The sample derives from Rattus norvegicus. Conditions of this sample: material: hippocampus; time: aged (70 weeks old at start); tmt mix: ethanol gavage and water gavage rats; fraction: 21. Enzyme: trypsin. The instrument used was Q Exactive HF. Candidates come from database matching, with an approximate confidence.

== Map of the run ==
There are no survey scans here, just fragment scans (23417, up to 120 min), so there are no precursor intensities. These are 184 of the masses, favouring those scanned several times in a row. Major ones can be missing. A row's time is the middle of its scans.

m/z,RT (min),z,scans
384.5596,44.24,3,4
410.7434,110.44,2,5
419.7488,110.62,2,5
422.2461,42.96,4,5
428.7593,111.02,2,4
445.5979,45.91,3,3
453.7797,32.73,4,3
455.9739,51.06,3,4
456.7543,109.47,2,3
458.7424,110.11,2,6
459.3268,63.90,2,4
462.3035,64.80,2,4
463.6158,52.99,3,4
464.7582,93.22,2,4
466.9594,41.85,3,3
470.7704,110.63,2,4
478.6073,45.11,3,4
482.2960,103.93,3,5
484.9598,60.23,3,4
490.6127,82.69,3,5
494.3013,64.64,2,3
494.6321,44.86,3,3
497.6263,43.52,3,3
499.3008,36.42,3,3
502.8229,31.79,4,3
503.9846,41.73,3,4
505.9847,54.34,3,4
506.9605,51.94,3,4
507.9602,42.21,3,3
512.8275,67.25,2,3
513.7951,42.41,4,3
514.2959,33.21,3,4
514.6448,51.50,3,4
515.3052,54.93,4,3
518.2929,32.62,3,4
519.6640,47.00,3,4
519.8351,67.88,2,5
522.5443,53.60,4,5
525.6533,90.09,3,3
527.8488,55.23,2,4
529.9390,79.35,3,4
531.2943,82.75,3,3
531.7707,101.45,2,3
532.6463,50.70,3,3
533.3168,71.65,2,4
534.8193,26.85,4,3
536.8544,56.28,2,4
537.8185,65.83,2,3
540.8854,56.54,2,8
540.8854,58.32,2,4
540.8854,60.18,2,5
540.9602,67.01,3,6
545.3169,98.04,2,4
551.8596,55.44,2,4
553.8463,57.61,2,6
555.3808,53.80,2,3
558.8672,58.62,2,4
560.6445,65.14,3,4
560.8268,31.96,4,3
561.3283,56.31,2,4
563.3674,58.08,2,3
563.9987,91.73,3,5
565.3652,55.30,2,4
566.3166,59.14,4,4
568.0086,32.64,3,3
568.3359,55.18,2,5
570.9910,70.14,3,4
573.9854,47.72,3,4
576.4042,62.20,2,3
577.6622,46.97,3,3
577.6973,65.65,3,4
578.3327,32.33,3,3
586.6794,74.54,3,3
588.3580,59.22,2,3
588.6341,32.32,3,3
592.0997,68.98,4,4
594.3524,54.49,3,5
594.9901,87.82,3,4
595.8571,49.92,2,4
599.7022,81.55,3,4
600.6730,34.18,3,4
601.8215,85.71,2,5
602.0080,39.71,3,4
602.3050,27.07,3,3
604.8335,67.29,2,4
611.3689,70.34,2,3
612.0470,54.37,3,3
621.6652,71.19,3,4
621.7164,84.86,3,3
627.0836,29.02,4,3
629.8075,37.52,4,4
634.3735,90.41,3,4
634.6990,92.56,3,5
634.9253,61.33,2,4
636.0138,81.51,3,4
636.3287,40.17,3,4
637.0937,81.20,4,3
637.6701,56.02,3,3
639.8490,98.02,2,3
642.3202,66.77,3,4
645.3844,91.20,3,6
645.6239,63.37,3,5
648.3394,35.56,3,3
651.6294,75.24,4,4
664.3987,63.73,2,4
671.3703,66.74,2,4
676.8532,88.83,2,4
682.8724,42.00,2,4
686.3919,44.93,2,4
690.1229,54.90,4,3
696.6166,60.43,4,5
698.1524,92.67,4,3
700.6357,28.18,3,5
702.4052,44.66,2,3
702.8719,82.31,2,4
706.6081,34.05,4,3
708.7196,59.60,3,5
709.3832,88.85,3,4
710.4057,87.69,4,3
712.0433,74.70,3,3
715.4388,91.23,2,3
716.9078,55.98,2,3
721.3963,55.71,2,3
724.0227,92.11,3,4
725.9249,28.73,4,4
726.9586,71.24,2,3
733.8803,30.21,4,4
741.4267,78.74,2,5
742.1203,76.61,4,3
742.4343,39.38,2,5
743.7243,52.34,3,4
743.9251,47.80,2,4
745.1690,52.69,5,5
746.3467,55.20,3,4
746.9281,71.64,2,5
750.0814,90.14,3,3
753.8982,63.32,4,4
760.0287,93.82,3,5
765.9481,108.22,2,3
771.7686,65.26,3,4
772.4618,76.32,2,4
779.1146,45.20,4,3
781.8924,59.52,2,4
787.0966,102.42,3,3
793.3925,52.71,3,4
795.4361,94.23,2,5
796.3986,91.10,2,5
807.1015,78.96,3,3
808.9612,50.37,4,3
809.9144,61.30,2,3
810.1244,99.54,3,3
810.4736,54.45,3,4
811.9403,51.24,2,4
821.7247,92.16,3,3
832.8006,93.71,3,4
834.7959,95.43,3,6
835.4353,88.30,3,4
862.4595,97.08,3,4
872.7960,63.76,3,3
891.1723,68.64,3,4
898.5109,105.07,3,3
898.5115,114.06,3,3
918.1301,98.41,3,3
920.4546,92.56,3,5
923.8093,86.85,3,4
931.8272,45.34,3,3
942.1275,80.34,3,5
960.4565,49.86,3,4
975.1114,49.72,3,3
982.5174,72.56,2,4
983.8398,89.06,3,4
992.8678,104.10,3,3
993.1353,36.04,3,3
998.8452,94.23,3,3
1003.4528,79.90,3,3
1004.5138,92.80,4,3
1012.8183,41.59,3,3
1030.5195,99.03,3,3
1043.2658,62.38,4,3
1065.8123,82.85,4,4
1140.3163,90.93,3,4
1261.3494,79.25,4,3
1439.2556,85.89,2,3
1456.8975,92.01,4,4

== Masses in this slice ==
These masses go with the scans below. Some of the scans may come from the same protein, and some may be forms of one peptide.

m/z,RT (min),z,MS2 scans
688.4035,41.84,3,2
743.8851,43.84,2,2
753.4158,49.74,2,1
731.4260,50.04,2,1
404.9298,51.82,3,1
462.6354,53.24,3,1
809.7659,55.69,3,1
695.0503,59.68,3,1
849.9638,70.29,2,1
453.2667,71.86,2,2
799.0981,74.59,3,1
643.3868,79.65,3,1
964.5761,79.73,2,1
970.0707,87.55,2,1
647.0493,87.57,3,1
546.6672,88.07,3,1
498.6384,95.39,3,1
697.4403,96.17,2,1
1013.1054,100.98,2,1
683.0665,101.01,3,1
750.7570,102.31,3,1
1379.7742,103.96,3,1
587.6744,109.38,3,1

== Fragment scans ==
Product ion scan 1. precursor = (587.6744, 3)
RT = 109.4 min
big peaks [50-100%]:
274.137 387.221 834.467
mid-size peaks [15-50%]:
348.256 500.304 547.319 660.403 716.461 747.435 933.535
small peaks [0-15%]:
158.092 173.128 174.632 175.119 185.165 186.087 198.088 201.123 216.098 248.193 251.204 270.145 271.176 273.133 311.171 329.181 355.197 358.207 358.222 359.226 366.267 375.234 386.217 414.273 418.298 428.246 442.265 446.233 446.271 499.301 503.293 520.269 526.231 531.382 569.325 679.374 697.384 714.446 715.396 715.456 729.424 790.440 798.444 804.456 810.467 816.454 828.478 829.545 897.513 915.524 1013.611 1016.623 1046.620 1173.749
Peaks accounted for: y1 +R at 175.119, y3 +SI at 375.234, y7 at 715.396, y7^2 at 358.207, y8 +L at 828.478, b6 at 933.535, b7 +L at 1046.620, y1-17 at 158.092, y2-17 at 271.176, y8-18 at 810.467, b6-18 at 915.524
Leading candidate: [TMTpro]-GEISELLVGSPSIR 0.85
Probable co-eluting peptide: [TMTpro]-LIGQIVSSITASLR (3+), giving y4 at 446.271, b2 at 531.382, y5 at 547.319, y6 at 660.403, b4 at 716.461, y7 at 747.435, b5 at 829.545, y8 at 834.467

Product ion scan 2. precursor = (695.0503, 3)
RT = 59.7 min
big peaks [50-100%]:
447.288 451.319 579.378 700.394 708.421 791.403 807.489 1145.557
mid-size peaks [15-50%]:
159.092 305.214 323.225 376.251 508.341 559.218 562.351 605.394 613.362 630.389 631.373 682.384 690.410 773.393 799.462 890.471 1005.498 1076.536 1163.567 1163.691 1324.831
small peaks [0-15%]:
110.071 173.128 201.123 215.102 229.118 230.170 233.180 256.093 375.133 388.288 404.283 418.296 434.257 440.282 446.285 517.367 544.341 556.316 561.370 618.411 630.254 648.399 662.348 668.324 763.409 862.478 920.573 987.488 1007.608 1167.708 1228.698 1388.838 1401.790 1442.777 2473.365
Peaks accounted for: y1 +K[TMTpro] at 451.319, y2 +Q at 579.378, y3 +E at 708.421, y4 +V at 807.489, y5 +I at 920.573, y6 +S at 1007.608, b1 +[TMTpro]-A at 376.251, b2 +A at 447.288, b3 +P at 544.341, b4 +S at 631.373, b5 +C[Carbamidomethyl] at 791.403, b6 +V at 890.471, b7 +D at 1005.498, b8 +A at 1076.536, b9 +S at 1163.567, y2-18 at 561.370, y2-17 at 562.351, y3-18 at 690.410, b4-18 at 613.362, b5-18 at 773.393, b7-18 at 987.488, b9-18 at 1145.557, a5 at 763.409, a6 at 862.478, internal SI-28 at 173.128, internal SI at 201.123, internal VD at 215.102, internal VE at 229.118, internal C[Carbamidomethyl]VD at 375.133, internal PSC[Carbamidomethyl]VD at 559.218, internal PSC[Carbamidomethyl]VDA at 630.254, whole tag at 305.214
Leading candidate: [TMTpro]-AAPSC[Carbamidomethyl]VDASIVEQK[TMTpro] 0.99

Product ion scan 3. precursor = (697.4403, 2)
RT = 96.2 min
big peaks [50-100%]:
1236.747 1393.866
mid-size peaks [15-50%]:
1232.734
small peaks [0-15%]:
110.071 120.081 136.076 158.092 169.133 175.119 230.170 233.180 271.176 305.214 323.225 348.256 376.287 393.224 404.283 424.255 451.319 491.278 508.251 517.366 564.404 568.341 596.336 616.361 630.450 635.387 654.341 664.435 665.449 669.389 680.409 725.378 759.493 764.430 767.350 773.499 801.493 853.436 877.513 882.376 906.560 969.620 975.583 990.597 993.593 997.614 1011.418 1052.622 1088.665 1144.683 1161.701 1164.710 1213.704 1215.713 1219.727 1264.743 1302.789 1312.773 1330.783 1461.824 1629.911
Peaks accounted for: y1 +R at 175.119, y5 at 635.387, y6 +E at 764.430, y7 +I at 877.513, y8 +L at 990.597, b1 +[TMTpro]-V at 404.283, b2 +L at 517.366, b3 +I at 630.450, b4 +E at 759.493, b5 +F at 906.560, b6 +S at 993.593, y1-17 at 158.092, y2-17 at 271.176, b6-18 at 975.583, b7-18 at 1088.665, a1 at 376.287, p at 1393.866, F immonium at 120.081, whole tag at 305.214
Leading candidate: [TMTpro]-VLIEFSLLR 0.99

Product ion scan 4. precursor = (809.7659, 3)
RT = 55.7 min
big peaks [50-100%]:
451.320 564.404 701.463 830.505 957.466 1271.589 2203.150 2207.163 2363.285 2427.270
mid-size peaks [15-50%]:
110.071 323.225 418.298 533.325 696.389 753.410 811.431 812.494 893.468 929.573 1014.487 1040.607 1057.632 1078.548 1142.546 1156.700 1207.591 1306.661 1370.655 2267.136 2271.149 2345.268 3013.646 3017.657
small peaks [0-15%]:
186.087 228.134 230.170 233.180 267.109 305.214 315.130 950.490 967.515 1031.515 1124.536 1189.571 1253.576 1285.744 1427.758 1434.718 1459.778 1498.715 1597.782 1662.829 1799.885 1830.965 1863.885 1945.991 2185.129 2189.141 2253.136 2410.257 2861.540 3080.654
Peaks accounted for: y1 +K[TMTpro] at 451.320, y2 +I at 564.404, y3 +H at 701.463, y4 +E at 830.505, y5 +V at 929.573, y6 +Q at 1057.632, y7 +V at 1156.700, y8 +E at 1285.744, b1 +[TMTpro]-L at 418.298, b2 +D at 533.325, b3 +Y at 696.389, b4 +G at 753.410, b6 +GM[Oxidation] at 957.466, b7 +G at 1014.487, b8 +Q at 1142.546, b9 +E at 1271.589, b10 +V at 1370.655, b11 +Q at 1498.715, b12 +V at 1597.782, b14 +EH at 1863.885, y4-18 at 812.494, y6-17 at 1040.607, y14-64 at 1830.965, y15-64 at 1945.991, b6-64 at 893.468, b7-64 at 950.490, b8-64 at 1078.548, b8-18 at 1124.536, b9-64 at 1207.591, b9-18 at 1253.576, b10-64 at 1306.661, b11-64 at 1434.718, b13-64 at 1662.829, b14-64 at 1799.885, p at 2427.270, internal GQ at 186.087, internal VQ at 228.134, internal EH at 267.109, internal GQE at 315.130, H immonium at 110.071, whole tag at 305.214
Leading candidate: [TMTpro]-LDYGGM[Oxidation]GQEVQVEHIK[TMTpro] 0.99

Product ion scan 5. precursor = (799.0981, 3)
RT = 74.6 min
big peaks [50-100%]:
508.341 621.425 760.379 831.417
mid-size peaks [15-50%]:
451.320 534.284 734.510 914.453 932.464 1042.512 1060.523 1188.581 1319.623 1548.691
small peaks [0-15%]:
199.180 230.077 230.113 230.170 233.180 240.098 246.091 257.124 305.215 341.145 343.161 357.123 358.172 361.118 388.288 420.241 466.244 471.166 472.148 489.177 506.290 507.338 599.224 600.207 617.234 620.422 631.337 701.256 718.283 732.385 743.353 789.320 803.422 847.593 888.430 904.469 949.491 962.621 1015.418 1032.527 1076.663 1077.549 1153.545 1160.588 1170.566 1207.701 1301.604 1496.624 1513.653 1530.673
Peaks accounted for: y1 +K[TMTpro] at 451.320, y2 +G at 508.341, y3 +I at 621.425, y4 +I at 734.510, y5 +L at 847.593, y6 +D at 962.621, y7 +N at 1076.663, y8 +M at 1207.701, b1 +[TMTpro]-D at 420.241, b2 +N at 534.284, b3 +P at 631.337, b4 +E at 760.379, b5 +A at 831.417, b6 +T at 932.464, b7 +Q at 1060.523, b8 +Q at 1188.581, b9 +M at 1319.623, b11 +ND at 1548.691, b4-17 at 743.353, b6-18 at 914.453, b7-18 at 1042.512, b8-18 at 1170.566, b9-18 at 1301.604, b11-18 at 1530.673, a2 at 506.290, a4 at 732.385, a5 at 803.422, a6 at 904.469, a7 at 1032.527, a8 at 1160.588, internal ND at 230.077, internal TQ at 230.113, internal MN at 246.091, internal QQ at 257.124, internal NPE at 341.145, internal NDL at 343.161, internal TQQ at 358.172, internal MND at 361.118, internal QMND at 489.177, whole tag at 305.215
Leading candidate: [TMTpro]-DNPEATQQMNDLIIGK[TMTpro] 0.99

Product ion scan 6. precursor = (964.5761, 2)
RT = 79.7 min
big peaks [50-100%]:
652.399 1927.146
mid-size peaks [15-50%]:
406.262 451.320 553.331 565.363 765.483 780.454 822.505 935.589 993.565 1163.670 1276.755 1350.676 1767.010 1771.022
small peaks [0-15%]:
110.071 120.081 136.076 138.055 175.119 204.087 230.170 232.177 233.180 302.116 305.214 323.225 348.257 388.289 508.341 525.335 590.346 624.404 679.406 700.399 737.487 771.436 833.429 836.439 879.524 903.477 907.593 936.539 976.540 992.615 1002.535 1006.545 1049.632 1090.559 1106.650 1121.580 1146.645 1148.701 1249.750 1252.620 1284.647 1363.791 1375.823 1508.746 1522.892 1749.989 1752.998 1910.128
Peaks accounted for: y1 +K[TMTpro] at 451.320, y2 +G at 508.341, y3 +G at 565.363, y4 +N at 679.406, y5 +T at 780.454, y6 +V at 879.524, y7 +G at 936.539, y8 +G at 993.565, y9 +I at 1106.650, y10 +G at 1163.670, y11 +I at 1276.755, y12 +V at 1375.823, y13 +F at 1522.892, b1 +[TMTpro]-T at 406.262, b2 +F at 553.331, b3 +V at 652.399, b4 +I at 765.483, b5 +G at 822.505, b6 +I at 935.589, b7 +G at 992.615, b8 +G at 1049.632, b9 +V at 1148.701, b10 +T at 1249.750, b11 +N at 1363.791, y8-17 at 976.540, y10-17 at 1146.645, a2 at 525.335, a3 at 624.404, a4 at 737.487, a6 at 907.593, F immonium at 120.081, whole tag at 305.214
Leading candidate: [TMTpro]-TFVIGIGGVTNGGK[TMTpro] 0.99

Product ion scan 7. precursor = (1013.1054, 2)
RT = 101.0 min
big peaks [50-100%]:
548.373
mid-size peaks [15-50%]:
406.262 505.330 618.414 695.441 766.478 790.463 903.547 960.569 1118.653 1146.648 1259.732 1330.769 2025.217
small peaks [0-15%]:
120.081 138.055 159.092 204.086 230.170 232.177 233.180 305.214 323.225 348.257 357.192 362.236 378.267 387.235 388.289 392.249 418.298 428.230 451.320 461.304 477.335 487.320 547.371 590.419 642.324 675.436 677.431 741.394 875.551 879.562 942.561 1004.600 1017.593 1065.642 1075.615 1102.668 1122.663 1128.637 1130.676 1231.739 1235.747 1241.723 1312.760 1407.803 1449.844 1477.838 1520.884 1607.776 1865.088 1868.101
Peaks accounted for: y1 +K[TMTpro] at 451.320, y2 +P at 548.373, y3 +F at 695.441, y4 +A at 766.478, y5 +I at 879.562, y6 +W at 1065.642, y7 +G at 1122.663, y8 +L at 1235.747, y10 +GD at 1407.803, y11 +L at 1520.884, b1 +[TMTpro]-T at 406.262, b2 +V at 505.330, b3 +L at 618.414, b4 +G at 675.436, b5 +D at 790.463, b6 +L at 903.547, b7 +G at 960.569, b8 +W at 1146.648, b9 +I at 1259.732, b10 +A at 1330.769, b11 +F at 1477.838, y3-18 at 677.431, b2-18 at 487.320, b7-18 at 942.561, b8-18 at 1128.637, b9-18 at 1241.723, b10-18 at 1312.760, a1 at 378.267, a2 at 477.335, a3 at 590.419, a6 at 875.551, a8 at 1118.653, a9 at 1231.739, a11 at 1449.844, p-17^2 at 1004.600, internal LGW at 357.192, internal GWIA at 428.230, F immonium at 120.081, W immonium at 159.092, whole tag at 305.214
Leading candidate: [TMTpro]-TVLGDLGWIAFPK[TMTpro] 0.99

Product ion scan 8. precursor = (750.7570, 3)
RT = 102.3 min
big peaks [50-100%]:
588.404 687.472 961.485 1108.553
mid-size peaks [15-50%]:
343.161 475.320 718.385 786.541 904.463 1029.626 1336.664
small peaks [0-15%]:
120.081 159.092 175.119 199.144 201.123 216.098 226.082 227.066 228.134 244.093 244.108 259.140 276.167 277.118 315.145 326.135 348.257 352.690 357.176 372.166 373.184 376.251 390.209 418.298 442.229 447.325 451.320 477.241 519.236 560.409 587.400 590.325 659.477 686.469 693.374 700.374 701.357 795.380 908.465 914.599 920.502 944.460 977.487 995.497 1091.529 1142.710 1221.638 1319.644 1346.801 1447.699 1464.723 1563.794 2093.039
Peaks accounted for: y1 +R at 175.119, y2 +T at 276.167, y3 +N at 390.209, y4 +S at 477.241, y5 +L at 590.325, y6 +Q at 718.385, y7 +W at 904.463, y8 +G at 961.485, y9 +F at 1108.553, y10 +I at 1221.638, y11 +D at 1336.664, y12 +Q at 1464.723, y13 +V at 1563.794, b1 +[TMTpro]-A at 376.251, b2 +V at 475.320, b3 +I at 588.404, b4 +V at 687.472, b5 +V at 786.541, b6 +Q at 914.599, b7 +D at 1029.626, b8 +I at 1142.710, b10 +FG at 1346.801, y2-17 at 259.140, y3-17 at 373.184, y6-18 at 700.374, y6-17 at 701.357, y8-17 at 944.460, y9-17 at 1091.529, y11-17 at 1319.644, y12-17 at 1447.699, a1 at 348.257, a2 at 447.325, a3 at 560.409, a4 at 659.477, internal VV at 199.144, internal LS at 201.123, internal NT at 216.098, internal VQ at 228.134, internal QD at 244.093, internal GW at 244.108, internal WQ at 315.145, internal VQD at 343.161, internal QDI at 357.176, internal GWQ at 372.166, internal VVQD at 442.229, internal FGWQ at 519.236, F immonium at 120.081, W immonium at 159.092
Leading candidate: [TMTpro]-AVIVVQDIFGWQLSNTR 0.99

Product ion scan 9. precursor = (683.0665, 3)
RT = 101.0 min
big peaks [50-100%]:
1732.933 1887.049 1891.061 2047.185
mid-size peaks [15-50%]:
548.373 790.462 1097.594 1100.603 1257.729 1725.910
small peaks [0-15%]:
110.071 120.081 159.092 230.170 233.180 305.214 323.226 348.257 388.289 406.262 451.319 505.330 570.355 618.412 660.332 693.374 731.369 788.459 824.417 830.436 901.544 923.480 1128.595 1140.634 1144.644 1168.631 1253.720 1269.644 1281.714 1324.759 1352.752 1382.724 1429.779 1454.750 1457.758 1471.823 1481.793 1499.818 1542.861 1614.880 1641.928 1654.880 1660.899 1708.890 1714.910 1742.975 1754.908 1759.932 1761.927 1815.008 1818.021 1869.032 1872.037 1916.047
Peaks accounted for: -
Leading candidate: no reliable match

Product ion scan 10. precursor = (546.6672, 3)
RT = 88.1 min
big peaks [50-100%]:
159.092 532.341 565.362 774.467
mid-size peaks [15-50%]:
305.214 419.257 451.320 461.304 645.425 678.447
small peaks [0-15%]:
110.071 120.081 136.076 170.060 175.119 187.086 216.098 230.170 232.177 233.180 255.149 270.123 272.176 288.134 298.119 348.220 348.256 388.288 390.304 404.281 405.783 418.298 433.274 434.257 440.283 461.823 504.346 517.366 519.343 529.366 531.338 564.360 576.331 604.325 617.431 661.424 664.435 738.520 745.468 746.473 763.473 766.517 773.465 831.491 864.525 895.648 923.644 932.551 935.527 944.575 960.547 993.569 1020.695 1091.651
Peaks accounted for: y1 +K[TMTpro] at 451.320, y2 +N at 565.362, y3 +L at 678.447, y4 +W at 864.525, y5 +E at 993.569, b1 +[TMTpro]-N at 419.257, b2 +L at 532.341, b3 +I at 645.425, b4 +E at 774.467, b5 +W at 960.547, y3-17 at 661.424, a2 at 504.346, a3 at 617.431, a4 at 746.473, a5 at 932.551, W immonium at 159.092, whole tag at 305.214
Leading candidate: [TMTpro]-NLIEWLNK[TMTpro] 0.99

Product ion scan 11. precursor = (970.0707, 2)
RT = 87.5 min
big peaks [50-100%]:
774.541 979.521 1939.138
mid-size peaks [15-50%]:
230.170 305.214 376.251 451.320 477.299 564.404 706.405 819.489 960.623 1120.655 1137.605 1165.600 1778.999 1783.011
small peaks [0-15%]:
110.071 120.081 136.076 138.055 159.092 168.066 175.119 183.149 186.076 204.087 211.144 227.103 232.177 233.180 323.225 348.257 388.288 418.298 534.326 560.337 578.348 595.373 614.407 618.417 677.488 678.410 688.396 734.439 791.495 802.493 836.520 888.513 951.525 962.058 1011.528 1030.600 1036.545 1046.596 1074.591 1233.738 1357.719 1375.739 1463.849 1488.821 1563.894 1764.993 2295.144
Peaks accounted for: y1 +K[TMTpro] at 451.320, y2 +L at 564.404, y3 +L at 677.488, y4 +P at 774.541, y5 +W at 960.623, y6 +C[Carbamidomethyl] at 1120.655, y7 +L at 1233.738, y10 +TTQ at 1563.894, b1 +[TMTpro]-A at 376.251, b2 +T at 477.299, b3 +T at 578.348, b4 +Q at 706.405, b5 +L at 819.489, b6 +C[Carbamidomethyl] at 979.521, b7 +W at 1165.600, b9 +PL at 1375.739, b10 +L at 1488.821, b3-18 at 560.337, b4-18 at 688.396, b9-18 at 1357.719, a1 at 348.257, a4 at 678.410, a5 at 791.495, a6 at 951.525, a7 at 1137.605, p at 1939.138, internal PL-28 at 183.149, internal PL at 211.144, W immonium at 159.092, whole tag at 305.214
Leading candidate: [TMTpro]-ATTQLC[Carbamidomethyl]WPLLK[TMTpro] 0.99

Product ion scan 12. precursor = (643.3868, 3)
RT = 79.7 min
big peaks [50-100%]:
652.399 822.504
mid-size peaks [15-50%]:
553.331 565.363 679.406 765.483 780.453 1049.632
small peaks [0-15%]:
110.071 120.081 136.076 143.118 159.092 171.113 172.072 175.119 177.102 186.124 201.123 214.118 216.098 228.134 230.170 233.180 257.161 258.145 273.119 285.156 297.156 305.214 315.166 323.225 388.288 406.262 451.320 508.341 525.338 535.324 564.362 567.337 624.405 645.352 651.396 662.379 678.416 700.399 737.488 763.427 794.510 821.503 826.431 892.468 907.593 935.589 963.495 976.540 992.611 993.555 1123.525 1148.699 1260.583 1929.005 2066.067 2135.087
Same neutral mass as scan 6, at another charge and at about the same time. Recurring here: scan 6's b7, b8, b9, y1, y2, y3, y4 and y5.
Peaks accounted for: y1 +K[TMTpro] at 451.320, y2 +G at 508.341, y3 +G at 565.363, y4 +N at 679.406, y5 +T at 780.453, b1 +[TMTpro]-T at 406.262, b2 +F at 553.331, b3 +V at 652.399, b4 +I at 765.483, b5 +G at 822.504, b6 +I at 935.589, b7 +G at 992.611, b8 +G at 1049.632, b9 +V at 1148.699, y4-17 at 662.379, y5-17 at 763.427, y8-17 at 976.540, b2-18 at 535.324, a2 at 525.338, a3 at 624.405, a4 at 737.488, a5 at 794.510, a6 at 907.593, internal IG-28 at 143.118, internal IG at 171.113, internal NG at 172.072, internal VT at 201.123, internal GGV at 214.118, internal TN at 216.098, internal GIG at 228.134, internal GVT at 258.145, internal TNG at 273.119, internal GIGG at 285.156, internal VTN-18 at 297.156, internal VTN at 315.166, F immonium at 120.081, whole tag at 305.214
Leading candidate: [TMTpro]-TFVIGIGGVTNGGK[TMTpro] 0.99

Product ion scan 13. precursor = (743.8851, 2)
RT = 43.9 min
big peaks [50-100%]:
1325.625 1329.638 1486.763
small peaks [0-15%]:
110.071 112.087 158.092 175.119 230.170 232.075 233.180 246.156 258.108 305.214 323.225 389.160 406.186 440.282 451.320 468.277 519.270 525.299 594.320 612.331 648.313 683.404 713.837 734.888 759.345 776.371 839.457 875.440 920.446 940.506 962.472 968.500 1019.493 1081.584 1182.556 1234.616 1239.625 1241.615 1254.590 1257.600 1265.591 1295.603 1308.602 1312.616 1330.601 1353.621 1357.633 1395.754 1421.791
Peaks accounted for: y1 +R at 175.119, y2 +A at 246.156, y3 +C[Carbamidomethyl] at 406.186, y4 +I at 519.270, y5 +E at 648.313, y6 +Q at 776.371, y7 +V at 875.440, y8 +S at 962.472, y9 +G at 1019.493, b1 +[TMTpro]-Y at 468.277, b2 +G at 525.299, b3 +S at 612.331, b5 +VQ at 839.457, b6 +E at 968.500, b7 +I at 1081.584, b8 +C[Carbamidomethyl] at 1241.615, y1-17 at 158.092, y3-17 at 389.160, y6-17 at 759.345, b3-18 at 594.320, a1 at 440.282, a6 at 940.506, p at 1486.763, R-17 immonium at 112.087, whole tag at 305.214
Leading candidate: [TMTpro]-YGSVQEIC[Carbamidomethyl]AR 0.99

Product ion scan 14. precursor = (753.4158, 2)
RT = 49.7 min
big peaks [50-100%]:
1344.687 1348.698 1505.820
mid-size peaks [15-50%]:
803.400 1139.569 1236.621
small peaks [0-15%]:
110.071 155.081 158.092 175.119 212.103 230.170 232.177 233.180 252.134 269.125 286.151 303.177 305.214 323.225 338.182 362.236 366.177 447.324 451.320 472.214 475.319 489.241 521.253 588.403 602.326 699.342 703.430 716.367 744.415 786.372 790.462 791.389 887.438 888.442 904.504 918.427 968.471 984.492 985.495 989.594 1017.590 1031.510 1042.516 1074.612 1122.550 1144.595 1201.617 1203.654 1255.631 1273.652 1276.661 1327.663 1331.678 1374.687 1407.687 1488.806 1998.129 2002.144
Peaks accounted for: y1 +R at 175.119, y2 +Q at 303.177, y4 +GE at 489.241, y5 +I at 602.326, y6 +N at 716.367, y7 +S at 803.400, y8 +D at 918.427, y9 +I at 1031.510, y10 +I at 1144.595, b1 +[TMTpro]-G at 362.236, b2 +I at 475.319, b3 +I at 588.403, b4 +D at 703.430, b5 +S at 790.462, b6 +N at 904.504, b7 +I at 1017.590, b8 +G at 1074.612, b9 +E at 1203.654, y1-17 at 158.092, y2-17 at 286.151, y4-17 at 472.214, y6-17 at 699.342, y7-17 at 786.372, a2 at 447.324, a7 at 989.594, p-18^2 at 744.415, p at 1505.820, whole tag at 305.214
Leading candidate: [TMTpro]-GIIDSNIGEQR 0.99

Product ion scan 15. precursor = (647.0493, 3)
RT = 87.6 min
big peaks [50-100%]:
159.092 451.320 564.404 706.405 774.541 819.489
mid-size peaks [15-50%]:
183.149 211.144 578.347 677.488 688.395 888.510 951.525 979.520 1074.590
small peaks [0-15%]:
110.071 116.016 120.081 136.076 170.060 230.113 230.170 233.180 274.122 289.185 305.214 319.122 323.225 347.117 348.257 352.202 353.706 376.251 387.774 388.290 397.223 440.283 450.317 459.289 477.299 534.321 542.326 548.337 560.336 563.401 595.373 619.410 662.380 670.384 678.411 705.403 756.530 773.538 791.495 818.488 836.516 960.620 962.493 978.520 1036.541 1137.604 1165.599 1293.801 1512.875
The same neutral mass as scan 11, in a different charge state and at about the same time. Recurring here: that scan's b5, b6, b7, y1, y2, y3, y4 and y5.
Peaks accounted for: y1 +K[TMTpro] at 451.320, y2 +L at 564.404, y3 +L at 677.488, y4 +P at 774.541, y4^2 at 387.774, y5 +W at 960.620, b1 +[TMTpro]-A at 376.251, b2 +T at 477.299, b3 +T at 578.347, b4 +Q at 706.405, b5 +L at 819.489, b6 +C[Carbamidomethyl] at 979.520, b7 +W at 1165.599, y4-18 at 756.530, b2-18 at 459.289, b3-18 at 560.336, b4-18 at 688.395, b6-17 at 962.493, a1 at 348.257, a4 at 678.411, a5 at 791.495, a6 at 951.525, a7 at 1137.604, internal PL-28 at 183.149, internal PL at 211.144, internal TQ at 230.113, internal LC[Carbamidomethyl] at 274.122, internal C[Carbamidomethyl]W-28 at 319.122, internal C[Carbamidomethyl]W at 347.117, internal WPL at 397.223, W immonium at 159.092, whole tag at 305.214
Leading candidate: [TMTpro]-ATTQLC[Carbamidomethyl]WPLLK[TMTpro] 0.99

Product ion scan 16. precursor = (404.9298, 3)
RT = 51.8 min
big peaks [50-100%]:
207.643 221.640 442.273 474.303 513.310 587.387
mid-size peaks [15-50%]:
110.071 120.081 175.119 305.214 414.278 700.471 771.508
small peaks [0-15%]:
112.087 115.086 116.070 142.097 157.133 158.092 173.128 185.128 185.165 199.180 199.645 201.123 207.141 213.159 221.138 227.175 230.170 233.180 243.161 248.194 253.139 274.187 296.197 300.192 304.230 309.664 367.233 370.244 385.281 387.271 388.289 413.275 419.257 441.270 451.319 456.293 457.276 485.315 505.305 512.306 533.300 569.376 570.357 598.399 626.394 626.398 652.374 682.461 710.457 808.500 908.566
Peaks accounted for: y1 +R at 175.119, y2 +V at 274.187, y3 +L at 387.271, y4 +S at 474.303, y5 +L at 587.387, y6 +L at 700.471, y7 +A at 771.508, b1 +[TMTpro]-H at 442.273, b1^2 at 221.640, b2 +A at 513.310, b3 +L at 626.394, b4^2 +L at 370.244, y1-17 at 158.092, y4-18 at 456.293, y4-17 at 457.276, y5-18 at 569.376, y5-17 at 570.357, y6-18 at 682.461, b5-18 at 808.500, a1 at 414.278, a2 at 485.315, a3 at 598.399, internal AL-28 at 157.133, internal LS-28 at 173.128, internal AL at 185.128, internal LV-28 at 185.165, internal LL-28 at 199.180, internal LS at 201.123, internal LV at 213.159, internal LL at 227.175, internal SLV at 300.192, internal LSLV at 413.275, H immonium at 110.071, R-17 immonium at 112.087, whole tag at 305.214
Leading candidate: [TMTpro]-HALLSLVR 0.99

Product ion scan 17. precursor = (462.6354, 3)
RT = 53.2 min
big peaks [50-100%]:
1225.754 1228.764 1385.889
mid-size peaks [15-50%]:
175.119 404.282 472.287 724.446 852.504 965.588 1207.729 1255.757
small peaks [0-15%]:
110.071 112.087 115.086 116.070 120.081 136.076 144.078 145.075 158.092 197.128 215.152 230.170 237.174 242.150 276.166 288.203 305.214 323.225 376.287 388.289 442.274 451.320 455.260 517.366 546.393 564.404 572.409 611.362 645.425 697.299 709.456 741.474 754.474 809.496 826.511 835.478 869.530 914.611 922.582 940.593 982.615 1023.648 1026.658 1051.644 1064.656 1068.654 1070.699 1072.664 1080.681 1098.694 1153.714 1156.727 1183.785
Peaks accounted for: y1 +R at 175.119, y4 +PLS at 472.287, y6 +LR at 741.474, y7 +Q at 869.530, y8 +L at 982.615, b1 +[TMTpro]-V at 404.282, b2 +L at 517.366, b3 +Q at 645.425, b5 +LR at 914.611, y1-17 at 158.092, y4-17 at 455.260, y5-17 at 611.362, y6-17 at 724.446, y7-17 at 852.504, y8-17 at 965.588, a1 at 376.287, p at 1385.889, R-17 immonium at 112.087, whole tag at 305.214
Leading candidate: [TMTpro]-VLQLRPLSR 0.70 / [TMTpro]-VQLLRPLSR 0.05

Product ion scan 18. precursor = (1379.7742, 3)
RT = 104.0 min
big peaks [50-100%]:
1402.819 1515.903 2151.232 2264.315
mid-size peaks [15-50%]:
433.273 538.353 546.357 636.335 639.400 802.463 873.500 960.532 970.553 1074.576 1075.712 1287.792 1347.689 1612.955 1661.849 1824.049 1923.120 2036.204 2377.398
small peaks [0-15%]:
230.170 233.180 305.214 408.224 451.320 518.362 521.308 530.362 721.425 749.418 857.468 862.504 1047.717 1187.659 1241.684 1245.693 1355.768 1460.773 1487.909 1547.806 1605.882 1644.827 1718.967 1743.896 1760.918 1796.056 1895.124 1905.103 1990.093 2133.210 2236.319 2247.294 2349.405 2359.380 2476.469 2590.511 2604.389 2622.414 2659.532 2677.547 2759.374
Peaks accounted for: y1 +K[TMTpro] at 451.320, y2 +S at 538.353, y3 +T at 639.400, y4 +Y at 802.463, y5 +A at 873.500, y6 +S at 960.532, y7 +N at 1074.576, y8 +I at 1187.659, y9 +C[Carbamidomethyl] at 1347.689, y10 +I at 1460.773, y11 +S at 1547.806, y12 +N at 1661.849, y13 +V at 1760.918, y21 at 2622.414, b1 +[TMTpro]-Q at 433.273, b2 +I at 546.357, b4 +PK[TMTpro] at 1075.712, b6 +PD at 1287.792, b7 +D at 1402.819, b8 +L at 1515.903, b9 +P at 1612.955, b11 +PN at 1824.049, b12 +V at 1923.120, b13 +L at 2036.204, b14 +D at 2151.232, b15 +L at 2264.315, b16 +I at 2377.398, b17 +V at 2476.469, b18 +N at 2590.511, b19 +S at 2677.547, y12-17 at 1644.827, y13-17 at 1743.896, y21-18 at 2604.389, b12-18 at 1905.103, b14-18 at 2133.210, b15-17 at 2247.294, b16-18 at 2359.380, b19-18 at 2659.532, a2 at 518.362, a4 at 1047.717, a8 at 1487.909, a11 at 1796.056, a12 at 1895.124, a15 at 2236.319, a16 at 2349.405, internal PPNV at 408.224, internal PPNVL at 521.308, internal PK[TMTpro] at 530.362, internal PPNVLD at 636.335, internal PK[TMTpro]PDD at 857.468, internal PK[TMTpro]PDDL at 970.553, whole tag at 305.214
Leading candidate: [TMTpro]-QIPK[TMTpro]PDDLPPNVLDLIVNSIC[Carbamidomethyl]INSAYTSK[TMTpro] 0.99

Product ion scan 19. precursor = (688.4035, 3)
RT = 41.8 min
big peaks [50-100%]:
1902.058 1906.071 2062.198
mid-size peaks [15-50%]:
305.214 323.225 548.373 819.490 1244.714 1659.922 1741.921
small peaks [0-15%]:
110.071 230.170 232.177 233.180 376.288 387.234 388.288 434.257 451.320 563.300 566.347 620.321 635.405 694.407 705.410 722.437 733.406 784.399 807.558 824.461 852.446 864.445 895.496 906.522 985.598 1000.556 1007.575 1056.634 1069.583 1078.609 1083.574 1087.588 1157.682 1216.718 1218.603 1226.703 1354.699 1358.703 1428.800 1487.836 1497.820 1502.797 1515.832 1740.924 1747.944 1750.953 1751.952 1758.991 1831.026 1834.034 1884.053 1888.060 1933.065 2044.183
Peaks accounted for: y1 +K[TMTpro] at 451.320, y7^2 at 566.347, b1 +[TMTpro]-E at 434.257, b2 +E at 563.300, b3 +G at 620.321, whole tag at 305.214
Leading candidate: [TMTpro]-EEGRRPRQEGLK[TMTpro] 0.60

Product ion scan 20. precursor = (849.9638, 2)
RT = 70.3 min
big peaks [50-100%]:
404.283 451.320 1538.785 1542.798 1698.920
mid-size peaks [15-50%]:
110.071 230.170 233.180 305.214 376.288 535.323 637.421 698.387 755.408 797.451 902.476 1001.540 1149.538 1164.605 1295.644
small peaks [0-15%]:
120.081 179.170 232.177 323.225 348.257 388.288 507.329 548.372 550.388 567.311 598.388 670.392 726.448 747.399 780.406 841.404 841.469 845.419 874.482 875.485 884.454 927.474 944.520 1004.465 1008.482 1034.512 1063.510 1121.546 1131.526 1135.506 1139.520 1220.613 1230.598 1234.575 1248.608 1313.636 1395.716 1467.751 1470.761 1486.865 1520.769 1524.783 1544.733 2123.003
Peaks accounted for: y1 +K[TMTpro] at 451.320, y2 +V at 550.388, y3 +S at 637.421, y4 +C[Carbamidomethyl] at 797.451, y5 +F at 944.520, y6 +G at 1001.540, y7 +Y at 1164.605, y8 +M at 1295.644, b1 +[TMTpro]-V at 404.283, b2 +M at 535.323, b3 +Y at 698.387, b4 +G at 755.408, b5 +F at 902.476, b7 +C[Carbamidomethyl]S at 1149.538, b8 +V at 1248.608, b7-18 at 1131.526, b8-18 at 1230.598, a1 at 376.288, a2 at 507.329, a3 at 670.392, a5 at 874.482, a7 at 1121.546, a8 at 1220.613, p at 1698.920, F immonium at 120.081, whole tag at 305.214, a5 M+1 at 875.485
Leading candidate: [TMTpro]-VMYGFC[Carbamidomethyl]SVK[TMTpro] 0.99

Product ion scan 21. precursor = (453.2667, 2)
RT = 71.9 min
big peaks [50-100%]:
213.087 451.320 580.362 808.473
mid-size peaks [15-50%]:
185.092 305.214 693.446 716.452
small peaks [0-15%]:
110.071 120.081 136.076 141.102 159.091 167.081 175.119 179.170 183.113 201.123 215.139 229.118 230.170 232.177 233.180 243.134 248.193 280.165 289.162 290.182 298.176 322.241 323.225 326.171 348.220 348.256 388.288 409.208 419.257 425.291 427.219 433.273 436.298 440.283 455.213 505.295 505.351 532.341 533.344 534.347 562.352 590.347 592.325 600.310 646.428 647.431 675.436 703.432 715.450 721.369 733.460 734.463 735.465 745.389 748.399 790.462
Peaks accounted for: -
Leading candidate: unassigned

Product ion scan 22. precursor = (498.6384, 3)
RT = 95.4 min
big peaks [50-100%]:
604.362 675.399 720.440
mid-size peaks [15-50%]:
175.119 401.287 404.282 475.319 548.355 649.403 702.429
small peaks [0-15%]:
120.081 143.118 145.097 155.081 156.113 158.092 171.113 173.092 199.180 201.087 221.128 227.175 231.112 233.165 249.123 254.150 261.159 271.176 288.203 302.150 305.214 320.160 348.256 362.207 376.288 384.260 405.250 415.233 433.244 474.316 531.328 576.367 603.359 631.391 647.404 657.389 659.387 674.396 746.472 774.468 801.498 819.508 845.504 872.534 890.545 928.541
Peaks accounted for: y1 +R at 175.119, y2 +I at 288.203, y3 +L at 401.287, y4 +F at 548.355, y5 +T at 649.403, y6 +A at 720.440, y7 +V at 819.508, y8 +A at 890.545, b1 +[TMTpro]-V at 404.282, b2 +A at 475.319, b3 +E at 604.362, b4 +A at 675.399, b5 +V at 774.468, b6 +A at 845.504, y1-17 at 158.092, y2-17 at 271.176, y3-17 at 384.260, y4-17 at 531.328, y5-18 at 631.391, y6-18 at 702.429, y7-18 at 801.498, y8-18 at 872.534, b4-18 at 657.389, b7-18 at 928.541, a1 at 376.288, a3 at 576.367, a4 at 647.404, a5 at 746.472, internal AV-28 at 143.118, internal AT-28 at 145.097, internal AT-18 at 155.081, internal AV at 171.113, internal AT at 173.092, internal LI-28 at 199.180, internal AE at 201.087, internal TF-28 at 221.128, internal LI at 227.175, internal TF-18 at 231.112, internal FL-28 at 233.165, internal TF at 249.123, internal FL at 261.159, internal ATF-18 at 302.150, internal ATF at 320.160, internal TFL at 362.207, internal ATFL at 433.244, F immonium at 120.081, whole tag at 305.214
Leading candidate: [TMTpro]-VAEAVATFLIR 0.99

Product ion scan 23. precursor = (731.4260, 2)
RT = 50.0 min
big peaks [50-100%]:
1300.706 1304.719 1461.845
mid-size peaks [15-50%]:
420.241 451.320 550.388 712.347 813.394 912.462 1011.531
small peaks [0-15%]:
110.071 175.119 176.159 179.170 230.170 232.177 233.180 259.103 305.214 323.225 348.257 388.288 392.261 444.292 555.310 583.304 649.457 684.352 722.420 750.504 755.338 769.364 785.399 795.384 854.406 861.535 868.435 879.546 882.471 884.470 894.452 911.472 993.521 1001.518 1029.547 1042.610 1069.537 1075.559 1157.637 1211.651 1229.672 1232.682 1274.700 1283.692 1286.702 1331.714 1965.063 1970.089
Peaks accounted for: y1 +K[TMTpro] at 451.320, y2 +V at 550.388, y3 +V at 649.457, y4 +T at 750.504, y5 +E at 879.546, y6 +Y at 1042.610, b1 +[TMTpro]-D at 420.241, b2 +Y at 583.304, b3 +E at 712.347, b4 +T at 813.394, b5 +V at 912.462, b6 +V at 1011.531, y5-18 at 861.535, b4-18 at 795.384, b5-18 at 894.452, b6-18 at 993.521, a2 at 555.310, a3 at 684.352, a4 at 785.399, a5 at 884.470, p-18^2 at 722.420, p at 1461.845, whole tag at 305.214
Leading candidate: [TMTpro]-DYETVVK[TMTpro] 0.99

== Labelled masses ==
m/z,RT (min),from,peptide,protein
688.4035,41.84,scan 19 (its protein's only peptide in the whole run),[TMTpro]-EEGRRPRQEGLK[TMTpro] (uncertain),"RCG49058 (A6IGR8), if the peptide is right (rests on one peptide)"
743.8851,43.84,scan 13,[TMTpro]-YGSVQEIC[Carbamidomethyl]AR,Atp2b4
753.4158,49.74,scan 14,[TMTpro]-GIIDSNIGEQR,Atp2b4
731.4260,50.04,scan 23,[TMTpro]-DYETVVK[TMTpro],Ppp5c
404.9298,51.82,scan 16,[TMTpro]-HALLSLVR,Ubr4
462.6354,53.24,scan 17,[TMTpro]-VLQLRPLSR (uncertain),-
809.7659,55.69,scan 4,[TMTpro]-LDYGGM[Oxidation]GQEVQVEHIK[TMTpro],Cmbl
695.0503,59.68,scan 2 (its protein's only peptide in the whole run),[TMTpro]-AAPSC[Carbamidomethyl]VDASIVEQK[TMTpro],Tafa2 (rests on one peptide)
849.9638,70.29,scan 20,[TMTpro]-VMYGFC[Carbamidomethyl]SVK[TMTpro],Dbn1
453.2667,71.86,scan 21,not assigned,-
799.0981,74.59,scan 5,[TMTpro]-DNPEATQQMNDLIIGK[TMTpro],Ubr4
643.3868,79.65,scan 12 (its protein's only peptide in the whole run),[TMTpro]-TFVIGIGGVTNGGK[TMTpro],Nmrk1 (rests on one peptide)
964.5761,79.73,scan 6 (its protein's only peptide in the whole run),[TMTpro]-TFVIGIGGVTNGGK[TMTpro],Nmrk1 (rests on one peptide)
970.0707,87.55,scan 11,[TMTpro]-ATTQLC[Carbamidomethyl]WPLLK[TMTpro],Xpo5
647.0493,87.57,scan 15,[TMTpro]-ATTQLC[Carbamidomethyl]WPLLK[TMTpro],Xpo5
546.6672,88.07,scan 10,[TMTpro]-NLIEWLNK[TMTpro],Cmbl
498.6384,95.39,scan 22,[TMTpro]-VAEAVATFLIR,Ppme1
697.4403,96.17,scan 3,[TMTpro]-VLIEFSLLR,Ubr4
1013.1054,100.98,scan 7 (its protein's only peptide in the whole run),[TMTpro]-TVLGDLGWIAFPK[TMTpro],Epha5 (rests on one peptide)
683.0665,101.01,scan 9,not assigned,-
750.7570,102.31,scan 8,[TMTpro]-AVIVVQDIFGWQLSNTR,Cmbl
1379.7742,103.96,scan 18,[TMTpro]-QIPK[TMTpro]PDDLPPNVLDLIVNSIC[Carbamidomethyl]INSAYTSK[TMTpro],Atp2b4
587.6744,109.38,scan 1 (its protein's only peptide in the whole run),[TMTpro]-GEISELLVGSPSIR,Bsdc1 (rests on one peptide)

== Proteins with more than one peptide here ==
- Scans 3, 5 and 16: 3 peptides of E3 ubiquitin-protein ligase UBR4 (Ubr4, Q2TL32). These scans cover residues 106-114, 1287-1294 and 3946-3961 of its 5194 residues.
- Scans 4, 8 and 10: 3 peptides of Carboxymethylenebutenolidase homolog (Cmbl, Q7TP52). These scans cover residues 16-31, 44-60 and 236-243 of its 245 residues.
- Scans 13, 14 and 18: 3 peptides of Plasma membrane calcium-transporting ATPase 4 (Atp2b4, Q64542). These scans cover residues 48-57, 489-517 and 767-777 of its 1203 residues.